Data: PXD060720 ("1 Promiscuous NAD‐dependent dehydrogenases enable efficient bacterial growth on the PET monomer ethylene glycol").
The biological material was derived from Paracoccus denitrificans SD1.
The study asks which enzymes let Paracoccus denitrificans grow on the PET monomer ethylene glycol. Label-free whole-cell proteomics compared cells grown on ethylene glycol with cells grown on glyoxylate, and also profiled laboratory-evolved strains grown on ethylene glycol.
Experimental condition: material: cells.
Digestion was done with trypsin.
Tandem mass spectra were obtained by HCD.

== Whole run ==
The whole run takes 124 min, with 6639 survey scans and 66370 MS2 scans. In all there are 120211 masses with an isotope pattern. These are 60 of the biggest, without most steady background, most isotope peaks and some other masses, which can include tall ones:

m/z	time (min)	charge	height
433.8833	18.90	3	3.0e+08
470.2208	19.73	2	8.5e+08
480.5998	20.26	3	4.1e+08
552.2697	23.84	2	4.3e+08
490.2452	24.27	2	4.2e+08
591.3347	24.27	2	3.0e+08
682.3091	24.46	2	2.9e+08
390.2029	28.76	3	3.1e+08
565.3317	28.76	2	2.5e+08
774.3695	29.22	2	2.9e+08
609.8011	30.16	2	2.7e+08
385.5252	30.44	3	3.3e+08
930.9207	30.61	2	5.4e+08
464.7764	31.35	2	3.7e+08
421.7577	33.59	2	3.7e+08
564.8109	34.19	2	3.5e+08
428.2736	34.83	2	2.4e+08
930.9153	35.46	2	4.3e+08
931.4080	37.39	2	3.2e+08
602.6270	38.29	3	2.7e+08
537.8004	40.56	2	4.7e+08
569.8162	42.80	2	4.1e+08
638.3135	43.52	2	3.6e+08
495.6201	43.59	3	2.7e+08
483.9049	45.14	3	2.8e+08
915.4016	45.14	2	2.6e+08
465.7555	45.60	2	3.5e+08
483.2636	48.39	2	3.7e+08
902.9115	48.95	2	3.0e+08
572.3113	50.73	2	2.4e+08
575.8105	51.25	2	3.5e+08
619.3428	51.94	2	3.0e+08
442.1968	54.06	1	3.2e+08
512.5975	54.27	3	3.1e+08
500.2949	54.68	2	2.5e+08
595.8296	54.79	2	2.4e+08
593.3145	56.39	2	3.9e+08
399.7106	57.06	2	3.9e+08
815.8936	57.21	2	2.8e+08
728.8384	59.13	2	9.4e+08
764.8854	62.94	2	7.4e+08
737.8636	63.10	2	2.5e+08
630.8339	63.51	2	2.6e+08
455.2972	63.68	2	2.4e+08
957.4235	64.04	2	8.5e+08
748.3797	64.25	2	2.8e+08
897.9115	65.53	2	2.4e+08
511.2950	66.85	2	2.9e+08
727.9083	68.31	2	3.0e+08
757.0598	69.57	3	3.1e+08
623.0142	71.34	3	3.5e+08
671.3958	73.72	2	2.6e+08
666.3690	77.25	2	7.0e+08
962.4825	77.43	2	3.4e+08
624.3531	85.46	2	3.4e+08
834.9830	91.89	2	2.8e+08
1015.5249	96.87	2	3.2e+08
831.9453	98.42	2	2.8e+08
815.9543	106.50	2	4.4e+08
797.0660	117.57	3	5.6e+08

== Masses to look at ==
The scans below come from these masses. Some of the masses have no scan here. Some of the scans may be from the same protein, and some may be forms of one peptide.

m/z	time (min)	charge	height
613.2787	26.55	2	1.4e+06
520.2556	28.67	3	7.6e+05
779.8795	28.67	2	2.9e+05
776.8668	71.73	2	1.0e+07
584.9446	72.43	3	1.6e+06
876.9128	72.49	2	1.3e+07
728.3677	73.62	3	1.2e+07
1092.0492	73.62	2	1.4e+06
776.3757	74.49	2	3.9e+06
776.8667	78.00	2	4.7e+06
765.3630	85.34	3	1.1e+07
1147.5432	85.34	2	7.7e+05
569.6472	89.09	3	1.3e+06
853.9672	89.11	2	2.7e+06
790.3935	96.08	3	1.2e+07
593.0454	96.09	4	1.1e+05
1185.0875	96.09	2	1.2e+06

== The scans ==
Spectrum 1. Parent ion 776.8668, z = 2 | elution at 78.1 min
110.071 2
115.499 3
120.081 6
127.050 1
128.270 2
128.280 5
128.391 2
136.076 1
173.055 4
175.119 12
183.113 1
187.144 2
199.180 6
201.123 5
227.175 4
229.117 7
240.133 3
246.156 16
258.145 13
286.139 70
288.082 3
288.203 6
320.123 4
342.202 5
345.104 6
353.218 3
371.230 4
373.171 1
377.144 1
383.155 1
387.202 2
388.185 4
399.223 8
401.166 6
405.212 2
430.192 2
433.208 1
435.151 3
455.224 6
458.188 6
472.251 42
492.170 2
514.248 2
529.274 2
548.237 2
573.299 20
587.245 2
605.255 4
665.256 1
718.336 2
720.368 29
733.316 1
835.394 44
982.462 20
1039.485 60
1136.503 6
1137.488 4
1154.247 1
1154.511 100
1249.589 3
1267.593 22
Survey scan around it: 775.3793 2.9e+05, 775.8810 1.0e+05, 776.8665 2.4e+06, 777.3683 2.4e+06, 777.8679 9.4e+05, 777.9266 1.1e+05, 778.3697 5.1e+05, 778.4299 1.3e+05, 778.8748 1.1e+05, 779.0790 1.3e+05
Peptide call: GDIIN[Deamidated]GFDFTPEAR, probability 0.99
Source protein: Phospho-2-dehydro-3-deoxyheptonate aldolase (Pden_3934, A1B906)
Fragment ions:
110.071 2 none
115.499 3 none
120.081 6 imm. F
127.050 1 none
128.270 2 none
128.280 5 none
128.391 2 none
136.076 1 none
173.055 4 b2
175.119 12 y1
183.113 1 none
187.144 2 none
199.180 6 int. II-CO
201.123 5 int. DI-CO
227.175 4 int. II
229.117 7 int. DI
240.133 3 none
246.156 16 y2
258.145 13 a3
286.139 70 b3
288.082 3 none
288.203 6 none
320.123 4 int. N[Deamidated]GF
342.202 5 int. DII
345.104 6 none
353.218 3 none
371.230 4 a4
373.171 1 none
377.144 1 none
383.155 1 none
387.202 2 none
388.185 4 none
399.223 8 b4
401.166 6 none
405.212 2 none
430.192 2 none
433.208 1 int. IN[Deamidated]GF
435.151 3 int. N[Deamidated]GFD
455.224 6 y4-NH3
458.188 6 none
472.251 42 y4
492.170 2 none
514.248 2 b5
529.274 2 none
548.237 2 none
573.299 20 y5
587.245 2 none
605.255 4 none
665.256 1 none
718.336 2 b7
720.368 29 y6
733.316 1 none
835.394 44 y7
982.462 20 y8
1039.485 60 y9
1136.503 6 y10-H2O
1137.488 4 y10-NH3
1154.247 1 none
1154.511 100 y10
1249.589 3 y11-H2O
1267.593 22 y11

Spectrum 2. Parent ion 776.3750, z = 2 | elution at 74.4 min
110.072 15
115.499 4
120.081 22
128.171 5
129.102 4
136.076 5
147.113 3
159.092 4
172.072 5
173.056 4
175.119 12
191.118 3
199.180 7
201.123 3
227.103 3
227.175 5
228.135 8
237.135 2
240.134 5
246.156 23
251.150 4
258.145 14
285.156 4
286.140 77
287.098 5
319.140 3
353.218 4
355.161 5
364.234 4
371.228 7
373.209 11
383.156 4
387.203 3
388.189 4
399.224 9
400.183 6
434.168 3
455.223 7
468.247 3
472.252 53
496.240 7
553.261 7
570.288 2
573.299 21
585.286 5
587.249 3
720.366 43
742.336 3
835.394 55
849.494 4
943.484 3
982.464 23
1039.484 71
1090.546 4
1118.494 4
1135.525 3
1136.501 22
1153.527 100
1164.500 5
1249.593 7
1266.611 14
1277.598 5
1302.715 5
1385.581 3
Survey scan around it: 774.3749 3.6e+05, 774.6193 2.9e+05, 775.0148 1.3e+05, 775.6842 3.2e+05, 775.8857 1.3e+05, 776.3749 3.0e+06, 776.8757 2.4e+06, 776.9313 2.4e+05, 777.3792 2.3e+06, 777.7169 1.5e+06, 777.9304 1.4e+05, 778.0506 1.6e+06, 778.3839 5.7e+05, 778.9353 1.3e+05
Compared with scan 1, this peptide measures about 0.98 Da lighter. Shared peaks include scan 1's y1, y2, y4, y5, y6, y7, y8 and y9. Moved by the same mass: that scan's y10 to 1153.527, y11 to 1266.611.
Peptide call: GDIINGFDFTPEAR, probability 0.99
Source protein: Phospho-2-dehydro-3-deoxyheptonate aldolase (Pden_3934, A1B906)
Fragment ions:
110.072 15 none
115.499 4 none
120.081 22 imm. F
128.171 5 none
129.102 4 none
136.076 5 none
147.113 3 none
159.092 4 none
172.072 5 int. NG
173.056 4 b2
175.119 12 y1
191.118 3 none
199.180 7 int. II-CO
201.123 3 none
227.103 3 int. PE
227.175 5 int. II
228.135 8 int. IN
237.135 2 none
240.134 5 none
246.156 23 y2
251.150 4 none
258.145 14 a3
285.156 4 int. ING
286.140 77 b3
287.098 5 none
319.140 3 int. NGF
353.218 4 none
355.161 5 none
364.234 4 none
371.228 7 a4
373.209 11 none
383.156 4 none
387.203 3 none
388.189 4 none
399.224 9 b4
400.183 6 none
434.168 3 int. NGFD
455.223 7 y4-NH3
468.247 3 none
472.252 53 y4
496.240 7 b5-NH3
553.261 7 b6-NH3
570.288 2 b6
573.299 21 y5
585.286 5 none
587.249 3 none
720.366 43 y6
742.336 3 none
835.394 55 y7
849.494 4 none
943.484 3 none
982.464 23 y8
1039.484 71 y9
1090.546 4 none
1118.494 4 none
1135.525 3 y10-H2O
1136.501 22 y10-NH3
1153.527 100 y10
1164.500 5 none
1249.593 7 y11-NH3
1266.611 14 y11
1277.598 5 none
1302.715 5 none
1385.581 3 none

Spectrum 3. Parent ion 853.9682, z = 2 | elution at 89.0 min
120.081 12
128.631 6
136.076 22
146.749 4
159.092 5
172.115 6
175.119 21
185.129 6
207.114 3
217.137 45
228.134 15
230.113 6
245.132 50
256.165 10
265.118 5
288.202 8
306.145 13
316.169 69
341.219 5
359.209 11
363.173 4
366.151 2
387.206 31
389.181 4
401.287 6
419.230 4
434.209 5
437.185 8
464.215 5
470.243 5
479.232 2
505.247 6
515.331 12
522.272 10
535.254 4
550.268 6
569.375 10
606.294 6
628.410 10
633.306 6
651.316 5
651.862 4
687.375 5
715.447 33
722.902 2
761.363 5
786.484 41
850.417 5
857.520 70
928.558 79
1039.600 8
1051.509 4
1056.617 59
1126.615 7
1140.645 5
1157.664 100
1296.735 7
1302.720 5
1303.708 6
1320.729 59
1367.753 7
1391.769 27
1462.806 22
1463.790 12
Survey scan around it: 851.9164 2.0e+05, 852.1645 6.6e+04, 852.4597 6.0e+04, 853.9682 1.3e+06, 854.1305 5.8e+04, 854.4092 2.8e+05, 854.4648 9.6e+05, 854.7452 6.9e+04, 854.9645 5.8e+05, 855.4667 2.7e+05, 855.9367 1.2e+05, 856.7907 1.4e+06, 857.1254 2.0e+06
Peptide call: MLAAYTQAAASLNLLR, probability 0.99
Source protein: Phospho-2-dehydro-3-deoxyheptonate aldolase (Pden_3934, A1B906)
Fragment ions:
120.081 12 none
128.631 6 none
136.076 22 imm. Y
146.749 4 none
159.092 5 none
172.115 6 none
175.119 21 y1
185.129 6 int. LA
207.114 3 none
217.137 45 a2
228.134 15 none
230.113 6 int. TQ
245.132 50 b2
256.165 10 int. LAA
265.118 5 int. YT
288.202 8 y2
306.145 13 int. AAY
316.169 69 b3
341.219 5 none
359.209 11 a4
363.173 4 none
366.151 2 none
387.206 31 b4
389.181 4 none
401.287 6 y3
419.230 4 int. LAAY
434.209 5 none
437.185 8 none
464.215 5 int. AYTQ
470.243 5 none
479.232 2 none
505.247 6 none
515.331 12 y4
522.272 10 a5
535.254 4 none
550.268 6 b5
569.375 10 none
606.294 6 none
628.410 10 y5
633.306 6 b6-H2O
651.316 5 b6
651.862 4 y12-H2O²⁺
687.375 5 y13-H2O²⁺
715.447 33 y6
722.902 2 y14-H2O²⁺
761.363 5 b7-H2O
786.484 41 y7
850.417 5 b8
857.520 70 y8
928.558 79 y9
1039.600 8 none
1051.509 4 none
1056.617 59 y10
1126.615 7 none
1140.645 5 y11-NH3
1157.664 100 y11
1296.735 7 none
1302.720 5 y12-H2O
1303.708 6 y12-NH3
1320.729 59 y12
1367.753 7 none
1391.769 27 y13
1462.806 22 y14
1463.790 12 none
Likely co-fragmented peptide: INIAGLNDNTIPILAR, charge 2, m/z 854.49; its peaks: b2 228.134, b3 341.219, y5 569.375, y10 1126.615, y12 1296.735

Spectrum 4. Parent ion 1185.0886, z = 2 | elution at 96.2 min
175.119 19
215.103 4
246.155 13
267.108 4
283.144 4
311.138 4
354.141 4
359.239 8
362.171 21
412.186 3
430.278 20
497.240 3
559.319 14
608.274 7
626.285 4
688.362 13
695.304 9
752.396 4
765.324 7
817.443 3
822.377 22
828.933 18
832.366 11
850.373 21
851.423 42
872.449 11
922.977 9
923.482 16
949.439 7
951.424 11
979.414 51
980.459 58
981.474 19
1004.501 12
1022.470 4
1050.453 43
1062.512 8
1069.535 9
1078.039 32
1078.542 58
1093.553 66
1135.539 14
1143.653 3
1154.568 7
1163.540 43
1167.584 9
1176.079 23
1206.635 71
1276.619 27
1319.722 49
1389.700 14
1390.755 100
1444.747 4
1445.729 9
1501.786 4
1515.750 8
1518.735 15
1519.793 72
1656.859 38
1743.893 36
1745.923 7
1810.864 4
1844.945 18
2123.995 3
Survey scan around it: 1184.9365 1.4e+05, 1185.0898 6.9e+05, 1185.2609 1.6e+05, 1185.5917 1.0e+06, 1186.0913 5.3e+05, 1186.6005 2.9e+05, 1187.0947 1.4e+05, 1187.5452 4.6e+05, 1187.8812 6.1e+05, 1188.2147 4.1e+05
Peptide call: VDFYTSHEALLLEYEEALAR, probability 0.99
Source protein: Phospho-2-dehydro-3-deoxyheptonate aldolase (Pden_3934, A1B906)
Fragment ions:
175.119 19 y1
215.103 4 b2
246.155 13 y2
267.108 4 int. HE
283.144 4 int. FY-CO
311.138 4 int. FY
354.141 4 int. SHE
359.239 8 y3
362.171 21 b3
412.186 3 int. FYT
430.278 20 y4
497.240 3 none
559.319 14 y5
608.274 7 b5-H2O
626.285 4 b5
688.362 13 y6
695.304 9 b6-H2O
752.396 4 none
765.324 7 none
817.443 3 none
822.377 22 a7
828.933 18 y14²⁺
832.366 11 b7-H2O
850.373 21 b7
851.423 42 y7
872.449 11 y15²⁺
922.977 9 y16²⁺
923.482 16 y16²⁺ iso1
949.439 7 none
951.424 11 a8
979.414 51 b8
980.459 58 y8
981.474 19 none
1004.501 12 y17²⁺
1022.470 4 none
1050.453 43 b9
1062.512 8 b18²⁺
1069.535 9 y18-NH3²⁺
1078.039 32 y18²⁺
1078.542 58 y18²⁺ iso1
1093.553 66 y9
1135.539 14 a10
1143.653 3 none
1154.568 7 none
1163.540 43 b10
1167.584 9 none
1176.079 23 parent-H2O²⁺
1206.635 71 y10
1276.619 27 b11
1319.722 49 y11
1389.700 14 b12
1390.755 100 y12
1444.747 4 none
1445.729 9 none
1501.786 4 y13-H2O
1515.750 8 none
1518.735 15 b13
1519.793 72 y13
1656.859 38 y14
1743.893 36 y15
1745.923 7 none
1810.864 4 b15
1844.945 18 y16
2123.995 3 none

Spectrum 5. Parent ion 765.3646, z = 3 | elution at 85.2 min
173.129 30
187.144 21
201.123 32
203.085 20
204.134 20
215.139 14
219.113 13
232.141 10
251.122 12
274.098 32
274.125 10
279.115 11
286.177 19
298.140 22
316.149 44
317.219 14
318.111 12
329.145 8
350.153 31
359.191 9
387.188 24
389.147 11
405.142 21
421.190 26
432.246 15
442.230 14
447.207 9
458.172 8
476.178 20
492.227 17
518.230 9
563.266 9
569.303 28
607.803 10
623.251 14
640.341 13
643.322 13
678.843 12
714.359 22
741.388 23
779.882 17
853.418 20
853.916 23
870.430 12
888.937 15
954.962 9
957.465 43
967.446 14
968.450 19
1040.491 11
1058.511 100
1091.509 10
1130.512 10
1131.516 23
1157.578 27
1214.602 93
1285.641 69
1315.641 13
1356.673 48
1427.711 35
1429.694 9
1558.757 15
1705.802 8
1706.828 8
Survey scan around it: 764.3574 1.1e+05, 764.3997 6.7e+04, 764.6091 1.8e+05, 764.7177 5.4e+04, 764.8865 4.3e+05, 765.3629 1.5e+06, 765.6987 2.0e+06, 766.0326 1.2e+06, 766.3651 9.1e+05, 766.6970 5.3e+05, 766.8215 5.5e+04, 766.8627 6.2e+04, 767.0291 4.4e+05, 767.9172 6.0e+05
Peptide call: ISDAMAFMAAAGVTSETAHDLGK, probability 0.99
Source protein: Phospho-2-dehydro-3-deoxyheptonate aldolase (Pden_3934, A1B906)
Fragment ions:
173.129 30 a2
187.144 21 none
201.123 32 b2
203.085 20 int. AM
204.134 20 y2
215.139 14 none
219.113 13 int. AF
232.141 10 none
251.122 12 int. FM-CO
274.098 32 none
274.125 10 none
279.115 11 int. FM
286.177 19 none
298.140 22 b3-H2O
316.149 44 b3
317.219 14 y3
318.111 12 int. DAM
329.145 8 none
350.153 31 int. MAF
359.191 9 a4
387.188 24 b4
389.147 11 int. DAMA
405.142 21 int. SDAM
421.190 26 int. AMAF
432.246 15 y4
442.230 14 none
447.207 9 none
458.172 8 none
476.178 20 none
492.227 17 none
518.230 9 b5
563.266 9 none
569.303 28 y5
607.803 10 y12²⁺
623.251 14 none
640.341 13 y6
643.322 13 y13²⁺
678.843 12 y14²⁺
714.359 22 y15²⁺
741.388 23 y7
779.882 17 y16²⁺
853.418 20 y17²⁺
853.916 23 y17²⁺ iso1
870.430 12 y8
888.937 15 y18²⁺
954.962 9 none
957.465 43 y9
967.446 14 none
968.450 19 none
1040.491 11 y10-H2O
1058.511 100 y10
1091.509 10 none
1130.512 10 none
1131.516 23 none
1157.578 27 y11
1214.602 93 y12
1285.641 69 y13
1315.641 13 none
1356.673 48 y14
1427.711 35 y15
1429.694 9 none
1558.757 15 y16
1705.802 8 none
1706.828 8 none

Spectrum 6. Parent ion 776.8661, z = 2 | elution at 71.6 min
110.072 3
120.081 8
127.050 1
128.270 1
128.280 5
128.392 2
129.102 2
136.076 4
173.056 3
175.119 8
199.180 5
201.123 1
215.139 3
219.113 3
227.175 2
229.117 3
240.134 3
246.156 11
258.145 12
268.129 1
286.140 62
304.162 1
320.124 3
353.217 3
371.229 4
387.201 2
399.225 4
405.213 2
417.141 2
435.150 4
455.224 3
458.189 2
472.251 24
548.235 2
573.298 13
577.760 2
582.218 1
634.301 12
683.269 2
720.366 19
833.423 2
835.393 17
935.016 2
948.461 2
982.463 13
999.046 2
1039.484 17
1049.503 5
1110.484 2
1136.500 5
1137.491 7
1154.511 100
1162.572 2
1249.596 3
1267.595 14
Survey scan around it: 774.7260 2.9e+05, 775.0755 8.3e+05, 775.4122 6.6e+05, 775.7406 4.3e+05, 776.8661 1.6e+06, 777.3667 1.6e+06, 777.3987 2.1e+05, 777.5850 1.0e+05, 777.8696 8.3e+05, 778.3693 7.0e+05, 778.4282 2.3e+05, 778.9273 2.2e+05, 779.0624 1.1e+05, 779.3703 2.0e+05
The same precursor as scan 1, but 6 min earlier. The peaks in common include scan 1's y4, y5, y6, y7, y8, y9, y10 and y11.
Peptide call: GDIIN[Deamidated]GFDFTPEAR, probability 0.99
Source protein: Phospho-2-dehydro-3-deoxyheptonate aldolase (Pden_3934, A1B906)
Fragment ions:
110.072 3 none
120.081 8 imm. F
127.050 1 none
128.270 1 none
128.280 5 none
128.392 2 none
129.102 2 none
136.076 4 none
173.056 3 b2
175.119 8 y1
199.180 5 int. II-CO
201.123 1 int. DI-CO
215.139 3 none
219.113 3 none
227.175 2 int. II
229.117 3 int. DI
240.134 3 none
246.156 11 y2
258.145 12 a3
268.129 1 b3-H2O
286.140 62 b3
304.162 1 none
320.124 3 int. N[Deamidated]GF
353.217 3 none
371.229 4 a4
387.201 2 none
399.225 4 b4
405.213 2 none
417.141 2 none
435.150 4 int. N[Deamidated]GFD
455.224 3 y4-NH3
458.189 2 none
472.251 24 y4
548.235 2 none
573.298 13 y5
577.760 2 y10²⁺
582.218 1 none
634.301 12 y11²⁺
683.269 2 none
720.366 19 y6
833.423 2 none
835.393 17 y7
935.016 2 none
948.461 2 none
982.463 13 y8
999.046 2 none
1039.484 17 y9
1049.503 5 none
1110.484 2 none
1136.500 5 y10-H2O
1137.491 7 y10-NH3
1154.511 100 y10
1162.572 2 none
1249.596 3 none
1267.595 14 y11

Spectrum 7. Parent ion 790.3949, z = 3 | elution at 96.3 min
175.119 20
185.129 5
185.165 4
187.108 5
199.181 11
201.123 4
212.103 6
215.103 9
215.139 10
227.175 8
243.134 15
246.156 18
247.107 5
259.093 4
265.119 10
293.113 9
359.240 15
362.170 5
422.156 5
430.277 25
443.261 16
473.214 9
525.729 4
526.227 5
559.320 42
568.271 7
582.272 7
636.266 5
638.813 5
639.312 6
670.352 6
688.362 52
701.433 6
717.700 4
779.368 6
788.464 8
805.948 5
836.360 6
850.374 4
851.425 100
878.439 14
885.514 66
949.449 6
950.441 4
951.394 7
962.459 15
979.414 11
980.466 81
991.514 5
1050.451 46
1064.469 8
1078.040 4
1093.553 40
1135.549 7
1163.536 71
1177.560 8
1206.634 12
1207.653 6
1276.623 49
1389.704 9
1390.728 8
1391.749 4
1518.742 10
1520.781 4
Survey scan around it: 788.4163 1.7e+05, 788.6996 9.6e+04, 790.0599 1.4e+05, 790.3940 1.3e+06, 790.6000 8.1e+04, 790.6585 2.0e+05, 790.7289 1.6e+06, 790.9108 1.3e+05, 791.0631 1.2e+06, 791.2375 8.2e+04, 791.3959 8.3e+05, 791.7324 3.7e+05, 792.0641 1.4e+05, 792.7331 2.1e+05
Same neutral mass as scan 4, in a different charge state and at about the same time. The peaks in common include that scan's y4, y5, y6, y7, y8, y9, y10 and y18²⁺.
Peptide call: VDFYTSHEALLLEYEEALAR, probability 0.99
Source protein: Phospho-2-dehydro-3-deoxyheptonate aldolase (Pden_3934, A1B906)
Fragment ions:
175.119 20 y1
185.129 5 int. AL
185.165 4 none
187.108 5 a2
199.181 11 int. LL-CO
201.123 4 none
212.103 6 none
215.103 9 b2
215.139 10 int. LE-CO
227.175 8 int. LL
243.134 15 int. LE
246.156 18 y2
247.107 5 int. YT-H2O
259.093 4 int. EE
265.119 10 int. YT
293.113 9 int. EY
359.240 15 y3
362.170 5 b3
422.156 5 int. EYE
430.277 25 y4
443.261 16 none
473.214 9 none
525.729 4 b9²⁺
526.227 5 b9²⁺ iso1
559.320 42 y5
568.271 7 none
582.272 7 b10²⁺
636.266 5 none
638.813 5 b11²⁺
639.312 6 b11²⁺ iso1
670.352 6 y6-H2O
688.362 52 y6
701.433 6 none
717.700 4 none
779.368 6 none
788.464 8 none
805.948 5 none
836.360 6 none
850.374 4 b7
851.425 100 y7
878.439 14 none
885.514 66 none
949.449 6 none
950.441 4 none
951.394 7 none
962.459 15 y8-H2O
979.414 11 b8
980.466 81 y8
991.514 5 none
1050.451 46 b9
1064.469 8 none
1078.040 4 y18²⁺
1093.553 40 y9
1135.549 7 y19²⁺
1163.536 71 b10
1177.560 8 none
1206.634 12 y10
1207.653 6 none
1276.623 49 b11
1389.704 9 b12
1390.728 8 none
1391.749 4 none
1518.742 10 b13
1520.781 4 none

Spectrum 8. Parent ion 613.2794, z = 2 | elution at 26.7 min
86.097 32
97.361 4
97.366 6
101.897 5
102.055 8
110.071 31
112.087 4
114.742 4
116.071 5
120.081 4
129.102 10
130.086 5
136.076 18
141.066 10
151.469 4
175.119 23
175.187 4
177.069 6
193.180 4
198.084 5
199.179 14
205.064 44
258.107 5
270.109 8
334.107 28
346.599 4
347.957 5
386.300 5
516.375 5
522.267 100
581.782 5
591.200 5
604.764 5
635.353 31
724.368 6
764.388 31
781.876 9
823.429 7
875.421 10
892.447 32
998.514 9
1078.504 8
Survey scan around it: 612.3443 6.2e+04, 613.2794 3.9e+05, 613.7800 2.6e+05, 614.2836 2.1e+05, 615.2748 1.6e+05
Peptide call: M[Oxidation]GEQELPSYR, probability 0.99
Source protein: Phospho-2-dehydro-3-deoxyheptonate aldolase (Pden_3934, A1B906)
Fragment ions:
86.097 32 imm. L/I
97.361 4 none
97.366 6 none
101.897 5 none
102.055 8 imm. E
110.071 31 none
112.087 4 imm. R-NH3
114.742 4 none
116.071 5 none
120.081 4 none
129.102 10 none
130.086 5 none
136.076 18 imm. Y
141.066 10 b2-CH4SO
151.469 4 none
175.119 23 y1
175.187 4 none
177.069 6 a2
193.180 4 none
198.084 5 none
199.179 14 none
205.064 44 b2
258.107 5 int. EQ
270.109 8 b3-CH4SO
334.107 28 b3
346.599 4 none
347.957 5 none
386.300 5 none
516.375 5 none
522.267 100 y4
581.782 5 none
591.200 5 b5
604.764 5 parent-NH3²⁺
635.353 31 y5
724.368 6 none
764.388 31 y6
781.876 9 none
823.429 7 none
875.421 10 y7-NH3
892.447 32 y7
998.514 9 none
1078.504 8 y9

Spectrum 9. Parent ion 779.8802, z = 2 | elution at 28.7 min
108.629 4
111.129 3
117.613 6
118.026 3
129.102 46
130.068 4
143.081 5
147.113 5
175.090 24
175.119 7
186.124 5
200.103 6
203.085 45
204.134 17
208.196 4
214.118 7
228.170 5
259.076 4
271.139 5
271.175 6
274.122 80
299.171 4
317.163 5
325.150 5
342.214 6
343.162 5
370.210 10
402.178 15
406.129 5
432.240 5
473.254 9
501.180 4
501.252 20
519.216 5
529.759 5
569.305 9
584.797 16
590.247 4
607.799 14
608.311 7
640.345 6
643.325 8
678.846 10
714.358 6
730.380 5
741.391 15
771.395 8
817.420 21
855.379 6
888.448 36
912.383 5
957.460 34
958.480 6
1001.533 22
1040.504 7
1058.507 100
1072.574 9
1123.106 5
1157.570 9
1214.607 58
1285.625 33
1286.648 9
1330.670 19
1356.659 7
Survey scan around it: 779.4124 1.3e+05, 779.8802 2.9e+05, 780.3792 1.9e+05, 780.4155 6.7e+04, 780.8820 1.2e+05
Relative to scan 5, this peptide measures about 735.33 Da lighter. The peaks in common include that scan's y11, y12, y12²⁺, y13, y13²⁺, y14, y14²⁺ and y15²⁺.
Peptide call: MAAAGVTSETAHDLGK, probability 0.99
Source protein: Phospho-2-dehydro-3-deoxyheptonate aldolase (Pden_3934, A1B906)
Fragment ions:
108.629 4 none
111.129 3 none
117.613 6 none
118.026 3 none
129.102 46 y1-H2O
130.068 4 none
143.081 5 int. AA
147.113 5 y1
175.090 24 a2
175.119 7 none
186.124 5 y2-H2O
200.103 6 int. AAG
203.085 45 b2
204.134 17 y2
208.196 4 none
214.118 7 int. AAA
228.170 5 none
259.076 4 none
271.139 5 int. AAAG
271.175 6 none
274.122 80 b3
299.171 4 int. AAGV
317.163 5 none
325.150 5 none
342.214 6 none
343.162 5 none
370.210 10 none
402.178 15 b5
406.129 5 none
432.240 5 y4
473.254 9 a6
501.180 4 none
501.252 20 b6
519.216 5 none
529.759 5 y10²⁺
569.305 9 y5
584.797 16 none
590.247 4 none
607.799 14 y12²⁺
608.311 7 none
640.345 6 y6
643.325 8 y13²⁺
678.846 10 y14²⁺
714.358 6 y15²⁺
730.380 5 none
741.391 15 y7
771.395 8 none
817.420 21 none
855.379 6 none
888.448 36 none
912.383 5 none
957.460 34 y9
958.480 6 none
1001.533 22 none
1040.504 7 y10-H2O
1058.507 100 y10
1072.574 9 none
1123.106 5 none
1157.570 9 y11
1214.607 58 y12
1285.625 33 y13
1286.648 9 none
1330.670 19 none
1356.659 7 y14

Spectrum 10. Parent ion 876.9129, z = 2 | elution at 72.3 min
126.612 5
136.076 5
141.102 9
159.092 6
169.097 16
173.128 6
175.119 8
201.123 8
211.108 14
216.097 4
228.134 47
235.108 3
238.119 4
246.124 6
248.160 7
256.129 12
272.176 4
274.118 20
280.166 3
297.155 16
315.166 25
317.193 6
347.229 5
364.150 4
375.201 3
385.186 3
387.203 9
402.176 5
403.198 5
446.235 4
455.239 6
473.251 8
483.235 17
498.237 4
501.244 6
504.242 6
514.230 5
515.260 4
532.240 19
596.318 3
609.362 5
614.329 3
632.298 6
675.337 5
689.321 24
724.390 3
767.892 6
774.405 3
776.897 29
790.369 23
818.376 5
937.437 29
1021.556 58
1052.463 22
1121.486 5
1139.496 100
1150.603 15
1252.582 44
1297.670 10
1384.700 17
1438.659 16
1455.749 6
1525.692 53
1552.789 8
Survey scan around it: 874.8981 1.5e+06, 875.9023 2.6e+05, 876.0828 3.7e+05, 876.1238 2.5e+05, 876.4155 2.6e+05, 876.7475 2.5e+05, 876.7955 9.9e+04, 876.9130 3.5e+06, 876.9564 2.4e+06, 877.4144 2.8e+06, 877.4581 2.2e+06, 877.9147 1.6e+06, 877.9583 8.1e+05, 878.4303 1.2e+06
Peptide call: VQSWISDFTGGEEAAR, probability 0.99
Source protein: Phospho-2-dehydro-3-deoxyheptonate aldolase (Pden_3934, A1B906)
Fragment ions:
126.612 5 none
136.076 5 none
141.102 9 none
159.092 6 imm. W
169.097 16 none
173.128 6 none
175.119 8 y1
201.123 8 none
211.108 14 b2-NH3
216.097 4 int. QS
228.134 47 b2
235.108 3 none
238.119 4 none
246.124 6 int. SW-CO
248.160 7 none
256.129 12 none
272.176 4 none
274.118 20 int. SW
280.166 3 none
297.155 16 b3-H2O
315.166 25 b3
317.193 6 y3
347.229 5 none
364.150 4 int. DFT
375.201 3 none
385.186 3 none
387.203 9 int. SWI
402.176 5 int. QSW
403.198 5 none
446.235 4 y4
455.239 6 none
473.251 8 a4
483.235 17 b4-H2O
498.237 4 none
501.244 6 b4
504.242 6 none
514.230 5 none
515.260 4 int. QSWI
532.240 19 none
596.318 3 b5-H2O
609.362 5 none
614.329 3 b5
632.298 6 y6
675.337 5 none
689.321 24 y7
724.390 3 none
767.892 6 none
774.405 3 none
776.897 29 none
790.369 23 y8
818.376 5 y15-H2O²⁺
937.437 29 y9
1021.556 58 none
1052.463 22 y10
1121.486 5 y11-H2O
1139.496 100 y11
1150.603 15 none
1252.582 44 y12
1297.670 10 none
1384.700 17 none
1438.659 16 y13
1455.749 6 none
1525.692 53 y14
1552.789 8 none
Likely co-fragmented peptide: VTPASFEPSIDYVVTK, charge 2, m/z 876.96; its peaks: b2 201.123, y2 248.160, y3 347.229, y5 609.362, y6 724.390, y9 1021.556, y10 1150.603, y11 1297.670, y12 1384.700, y14 1552.789

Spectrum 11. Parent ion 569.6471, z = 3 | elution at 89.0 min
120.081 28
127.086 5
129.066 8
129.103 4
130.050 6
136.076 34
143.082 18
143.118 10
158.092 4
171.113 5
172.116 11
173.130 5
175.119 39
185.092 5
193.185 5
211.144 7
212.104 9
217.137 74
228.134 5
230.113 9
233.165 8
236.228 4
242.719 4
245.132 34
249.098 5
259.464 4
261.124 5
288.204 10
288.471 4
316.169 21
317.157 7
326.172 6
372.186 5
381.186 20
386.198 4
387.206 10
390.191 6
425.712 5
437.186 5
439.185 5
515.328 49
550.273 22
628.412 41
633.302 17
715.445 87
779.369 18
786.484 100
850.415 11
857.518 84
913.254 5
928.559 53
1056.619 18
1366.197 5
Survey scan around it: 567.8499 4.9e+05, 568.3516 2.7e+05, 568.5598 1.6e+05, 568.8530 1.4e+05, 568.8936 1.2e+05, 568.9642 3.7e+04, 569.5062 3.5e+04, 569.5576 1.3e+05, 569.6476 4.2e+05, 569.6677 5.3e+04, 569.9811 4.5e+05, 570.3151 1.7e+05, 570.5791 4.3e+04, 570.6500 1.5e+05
Same neutral mass as scan 3, at another charge and at about the same time. Recurring here: that scan's y2, y4, y5, y6, y7, y8, y9 and y10.
Peptide call: MLAAYTQAAASLNLLR, probability 0.99
Source protein: Phospho-2-dehydro-3-deoxyheptonate aldolase (Pden_3934, A1B906)
Fragment ions:
120.081 28 none
127.086 5 none
129.066 8 none
129.103 4 none
130.050 6 none
136.076 34 imm. Y
143.082 18 int. AA
143.118 10 none
158.092 4 y1-NH3
171.113 5 none
172.116 11 none
173.130 5 none
175.119 39 y1
185.092 5 none
193.185 5 none
211.144 7 none
212.104 9 int. TQ-H2O
217.137 74 a2
228.134 5 int. LN
230.113 9 int. TQ
233.165 8 none
236.228 4 none
242.719 4 none
245.132 34 b2
249.098 5 none
259.464 4 none
261.124 5 none
288.204 10 y2
288.471 4 none
316.169 21 b3
317.157 7 none
326.172 6 none
372.186 5 int. TQAA
381.186 20 none
386.198 4 none
387.206 10 b4
390.191 6 none
425.712 5 none
437.186 5 none
439.185 5 none
515.328 49 y4
550.273 22 b5
628.412 41 y5
633.302 17 b6-H2O
715.445 87 y6
779.369 18 b7
786.484 100 y7
850.415 11 b8
857.518 84 y8
913.254 5 none
928.559 53 y9
1056.619 18 y10
1366.197 5 none

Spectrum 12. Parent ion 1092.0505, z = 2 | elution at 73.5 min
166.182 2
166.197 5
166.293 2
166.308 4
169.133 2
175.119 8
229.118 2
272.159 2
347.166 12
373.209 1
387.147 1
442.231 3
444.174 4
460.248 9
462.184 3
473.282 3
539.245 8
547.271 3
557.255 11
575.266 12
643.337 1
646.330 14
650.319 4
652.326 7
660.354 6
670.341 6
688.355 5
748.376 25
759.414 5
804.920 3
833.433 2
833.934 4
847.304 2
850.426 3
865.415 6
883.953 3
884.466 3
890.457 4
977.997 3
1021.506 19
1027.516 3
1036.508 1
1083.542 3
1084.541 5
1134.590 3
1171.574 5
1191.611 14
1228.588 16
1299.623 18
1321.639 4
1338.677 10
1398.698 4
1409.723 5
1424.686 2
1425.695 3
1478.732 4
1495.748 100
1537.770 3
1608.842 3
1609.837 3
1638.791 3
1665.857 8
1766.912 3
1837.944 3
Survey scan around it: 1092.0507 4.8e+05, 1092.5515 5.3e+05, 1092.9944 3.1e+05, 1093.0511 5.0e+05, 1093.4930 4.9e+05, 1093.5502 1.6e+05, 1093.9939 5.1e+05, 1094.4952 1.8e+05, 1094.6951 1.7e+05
Peptide call: IDSTTGLPVAGSGHMIWIGDR, probability 0.99
Source protein: Phospho-2-dehydro-3-deoxyheptonate aldolase (Pden_3934, A1B906)
Fragment ions:
166.182 2 none
166.197 5 none
166.293 2 none
166.308 4 none
169.133 2 none
175.119 8 y1
229.118 2 b2
272.159 2 int. TGL
347.166 12 y3
373.209 1 int. TTGL
387.147 1 none
442.231 3 none
444.174 4 none
460.248 9 y4
462.184 3 none
473.282 3 none
539.245 8 none
547.271 3 a6
557.255 11 b6-H2O
575.266 12 b6
643.337 1 none
646.330 14 y5
650.319 4 y12²⁺
652.326 7 none
660.354 6 a7
670.341 6 b7-H2O
688.355 5 b7
748.376 25 y14²⁺
759.414 5 y6
804.920 3 y15²⁺
833.433 2 y16²⁺
833.934 4 y16²⁺ iso1
847.304 2 none
850.426 3 none
865.415 6 none
883.953 3 y17²⁺
884.466 3 b9
890.457 4 y7
977.997 3 y19²⁺
1021.506 19 none
1027.516 3 y8
1036.508 1 none
1083.542 3 parent-NH3²⁺
1084.541 5 y9
1134.590 3 none
1171.574 5 y10
1191.611 14 none
1228.588 16 y11
1299.623 18 y12
1321.639 4 none
1338.677 10 none
1398.698 4 y13
1409.723 5 none
1424.686 2 b15
1425.695 3 b15 iso1
1478.732 4 y14-NH3
1495.748 100 y14
1537.770 3 b16
1608.842 3 y15
1609.837 3 y15 iso1
1638.791 3 none
1665.857 8 y16
1766.912 3 y17
1837.944 3 none
Likely co-fragmented peptide: DSNETDNAFGIGVNYDLGGAR, charge 2, m/z 1092.99; its peaks: y5 473.282, b8 847.304, y8 865.415, y10 1021.506, y11 1134.590, y12 1191.611, y13 1338.677, y14 1409.723, y16 1638.791

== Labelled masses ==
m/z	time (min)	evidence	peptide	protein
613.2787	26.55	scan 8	M[Oxidation]GEQELPSYR	Phospho-2-dehydro-3-deoxyheptonate aldolase (A1B906)
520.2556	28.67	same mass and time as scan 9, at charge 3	MAAAGVTSETAHDLGK	Phospho-2-dehydro-3-deoxyheptonate aldolase (A1B906)
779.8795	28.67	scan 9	MAAAGVTSETAHDLGK	Phospho-2-dehydro-3-deoxyheptonate aldolase (A1B906)
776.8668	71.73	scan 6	GDIIN[Deamidated]GFDFTPEAR	Phospho-2-dehydro-3-deoxyheptonate aldolase (A1B906)
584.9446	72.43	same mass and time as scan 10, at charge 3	VQSWISDFTGGEEAAR	Phospho-2-dehydro-3-deoxyheptonate aldolase (A1B906)
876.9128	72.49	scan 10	VQSWISDFTGGEEAAR	Phospho-2-dehydro-3-deoxyheptonate aldolase (A1B906)
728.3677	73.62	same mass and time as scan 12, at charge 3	IDSTTGLPVAGSGHMIWIGDR	Phospho-2-dehydro-3-deoxyheptonate aldolase (A1B906)
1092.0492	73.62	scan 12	IDSTTGLPVAGSGHMIWIGDR	Phospho-2-dehydro-3-deoxyheptonate aldolase (A1B906)
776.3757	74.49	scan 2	GDIINGFDFTPEAR	Phospho-2-dehydro-3-deoxyheptonate aldolase (A1B906)
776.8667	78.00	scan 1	GDIIN[Deamidated]GFDFTPEAR	Phospho-2-dehydro-3-deoxyheptonate aldolase (A1B906)
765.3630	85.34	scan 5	ISDAMAFMAAAGVTSETAHDLGK	Phospho-2-dehydro-3-deoxyheptonate aldolase (A1B906)
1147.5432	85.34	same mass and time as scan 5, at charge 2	ISDAMAFMAAAGVTSETAHDLGK	Phospho-2-dehydro-3-deoxyheptonate aldolase (A1B906)
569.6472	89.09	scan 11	MLAAYTQAAASLNLLR	Phospho-2-dehydro-3-deoxyheptonate aldolase (A1B906)
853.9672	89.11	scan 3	MLAAYTQAAASLNLLR	Phospho-2-dehydro-3-deoxyheptonate aldolase (A1B906)
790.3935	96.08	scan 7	VDFYTSHEALLLEYEEALAR	Phospho-2-dehydro-3-deoxyheptonate aldolase (A1B906)
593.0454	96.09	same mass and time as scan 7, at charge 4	VDFYTSHEALLLEYEEALAR	Phospho-2-dehydro-3-deoxyheptonate aldolase (A1B906)
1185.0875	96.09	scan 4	VDFYTSHEALLLEYEEALAR	Phospho-2-dehydro-3-deoxyheptonate aldolase (A1B906)

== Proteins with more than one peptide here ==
- Scans 1, 2, 3, 4, 5, 6, 7, 8, 9, 10, 11 and 12: 8 peptides of Phospho-2-dehydro-3-deoxyheptonate aldolase (Pden_3934, A1B906). These scans cover residues 145-168, 175-190, 203-218 and 226-289 of its 480 residues.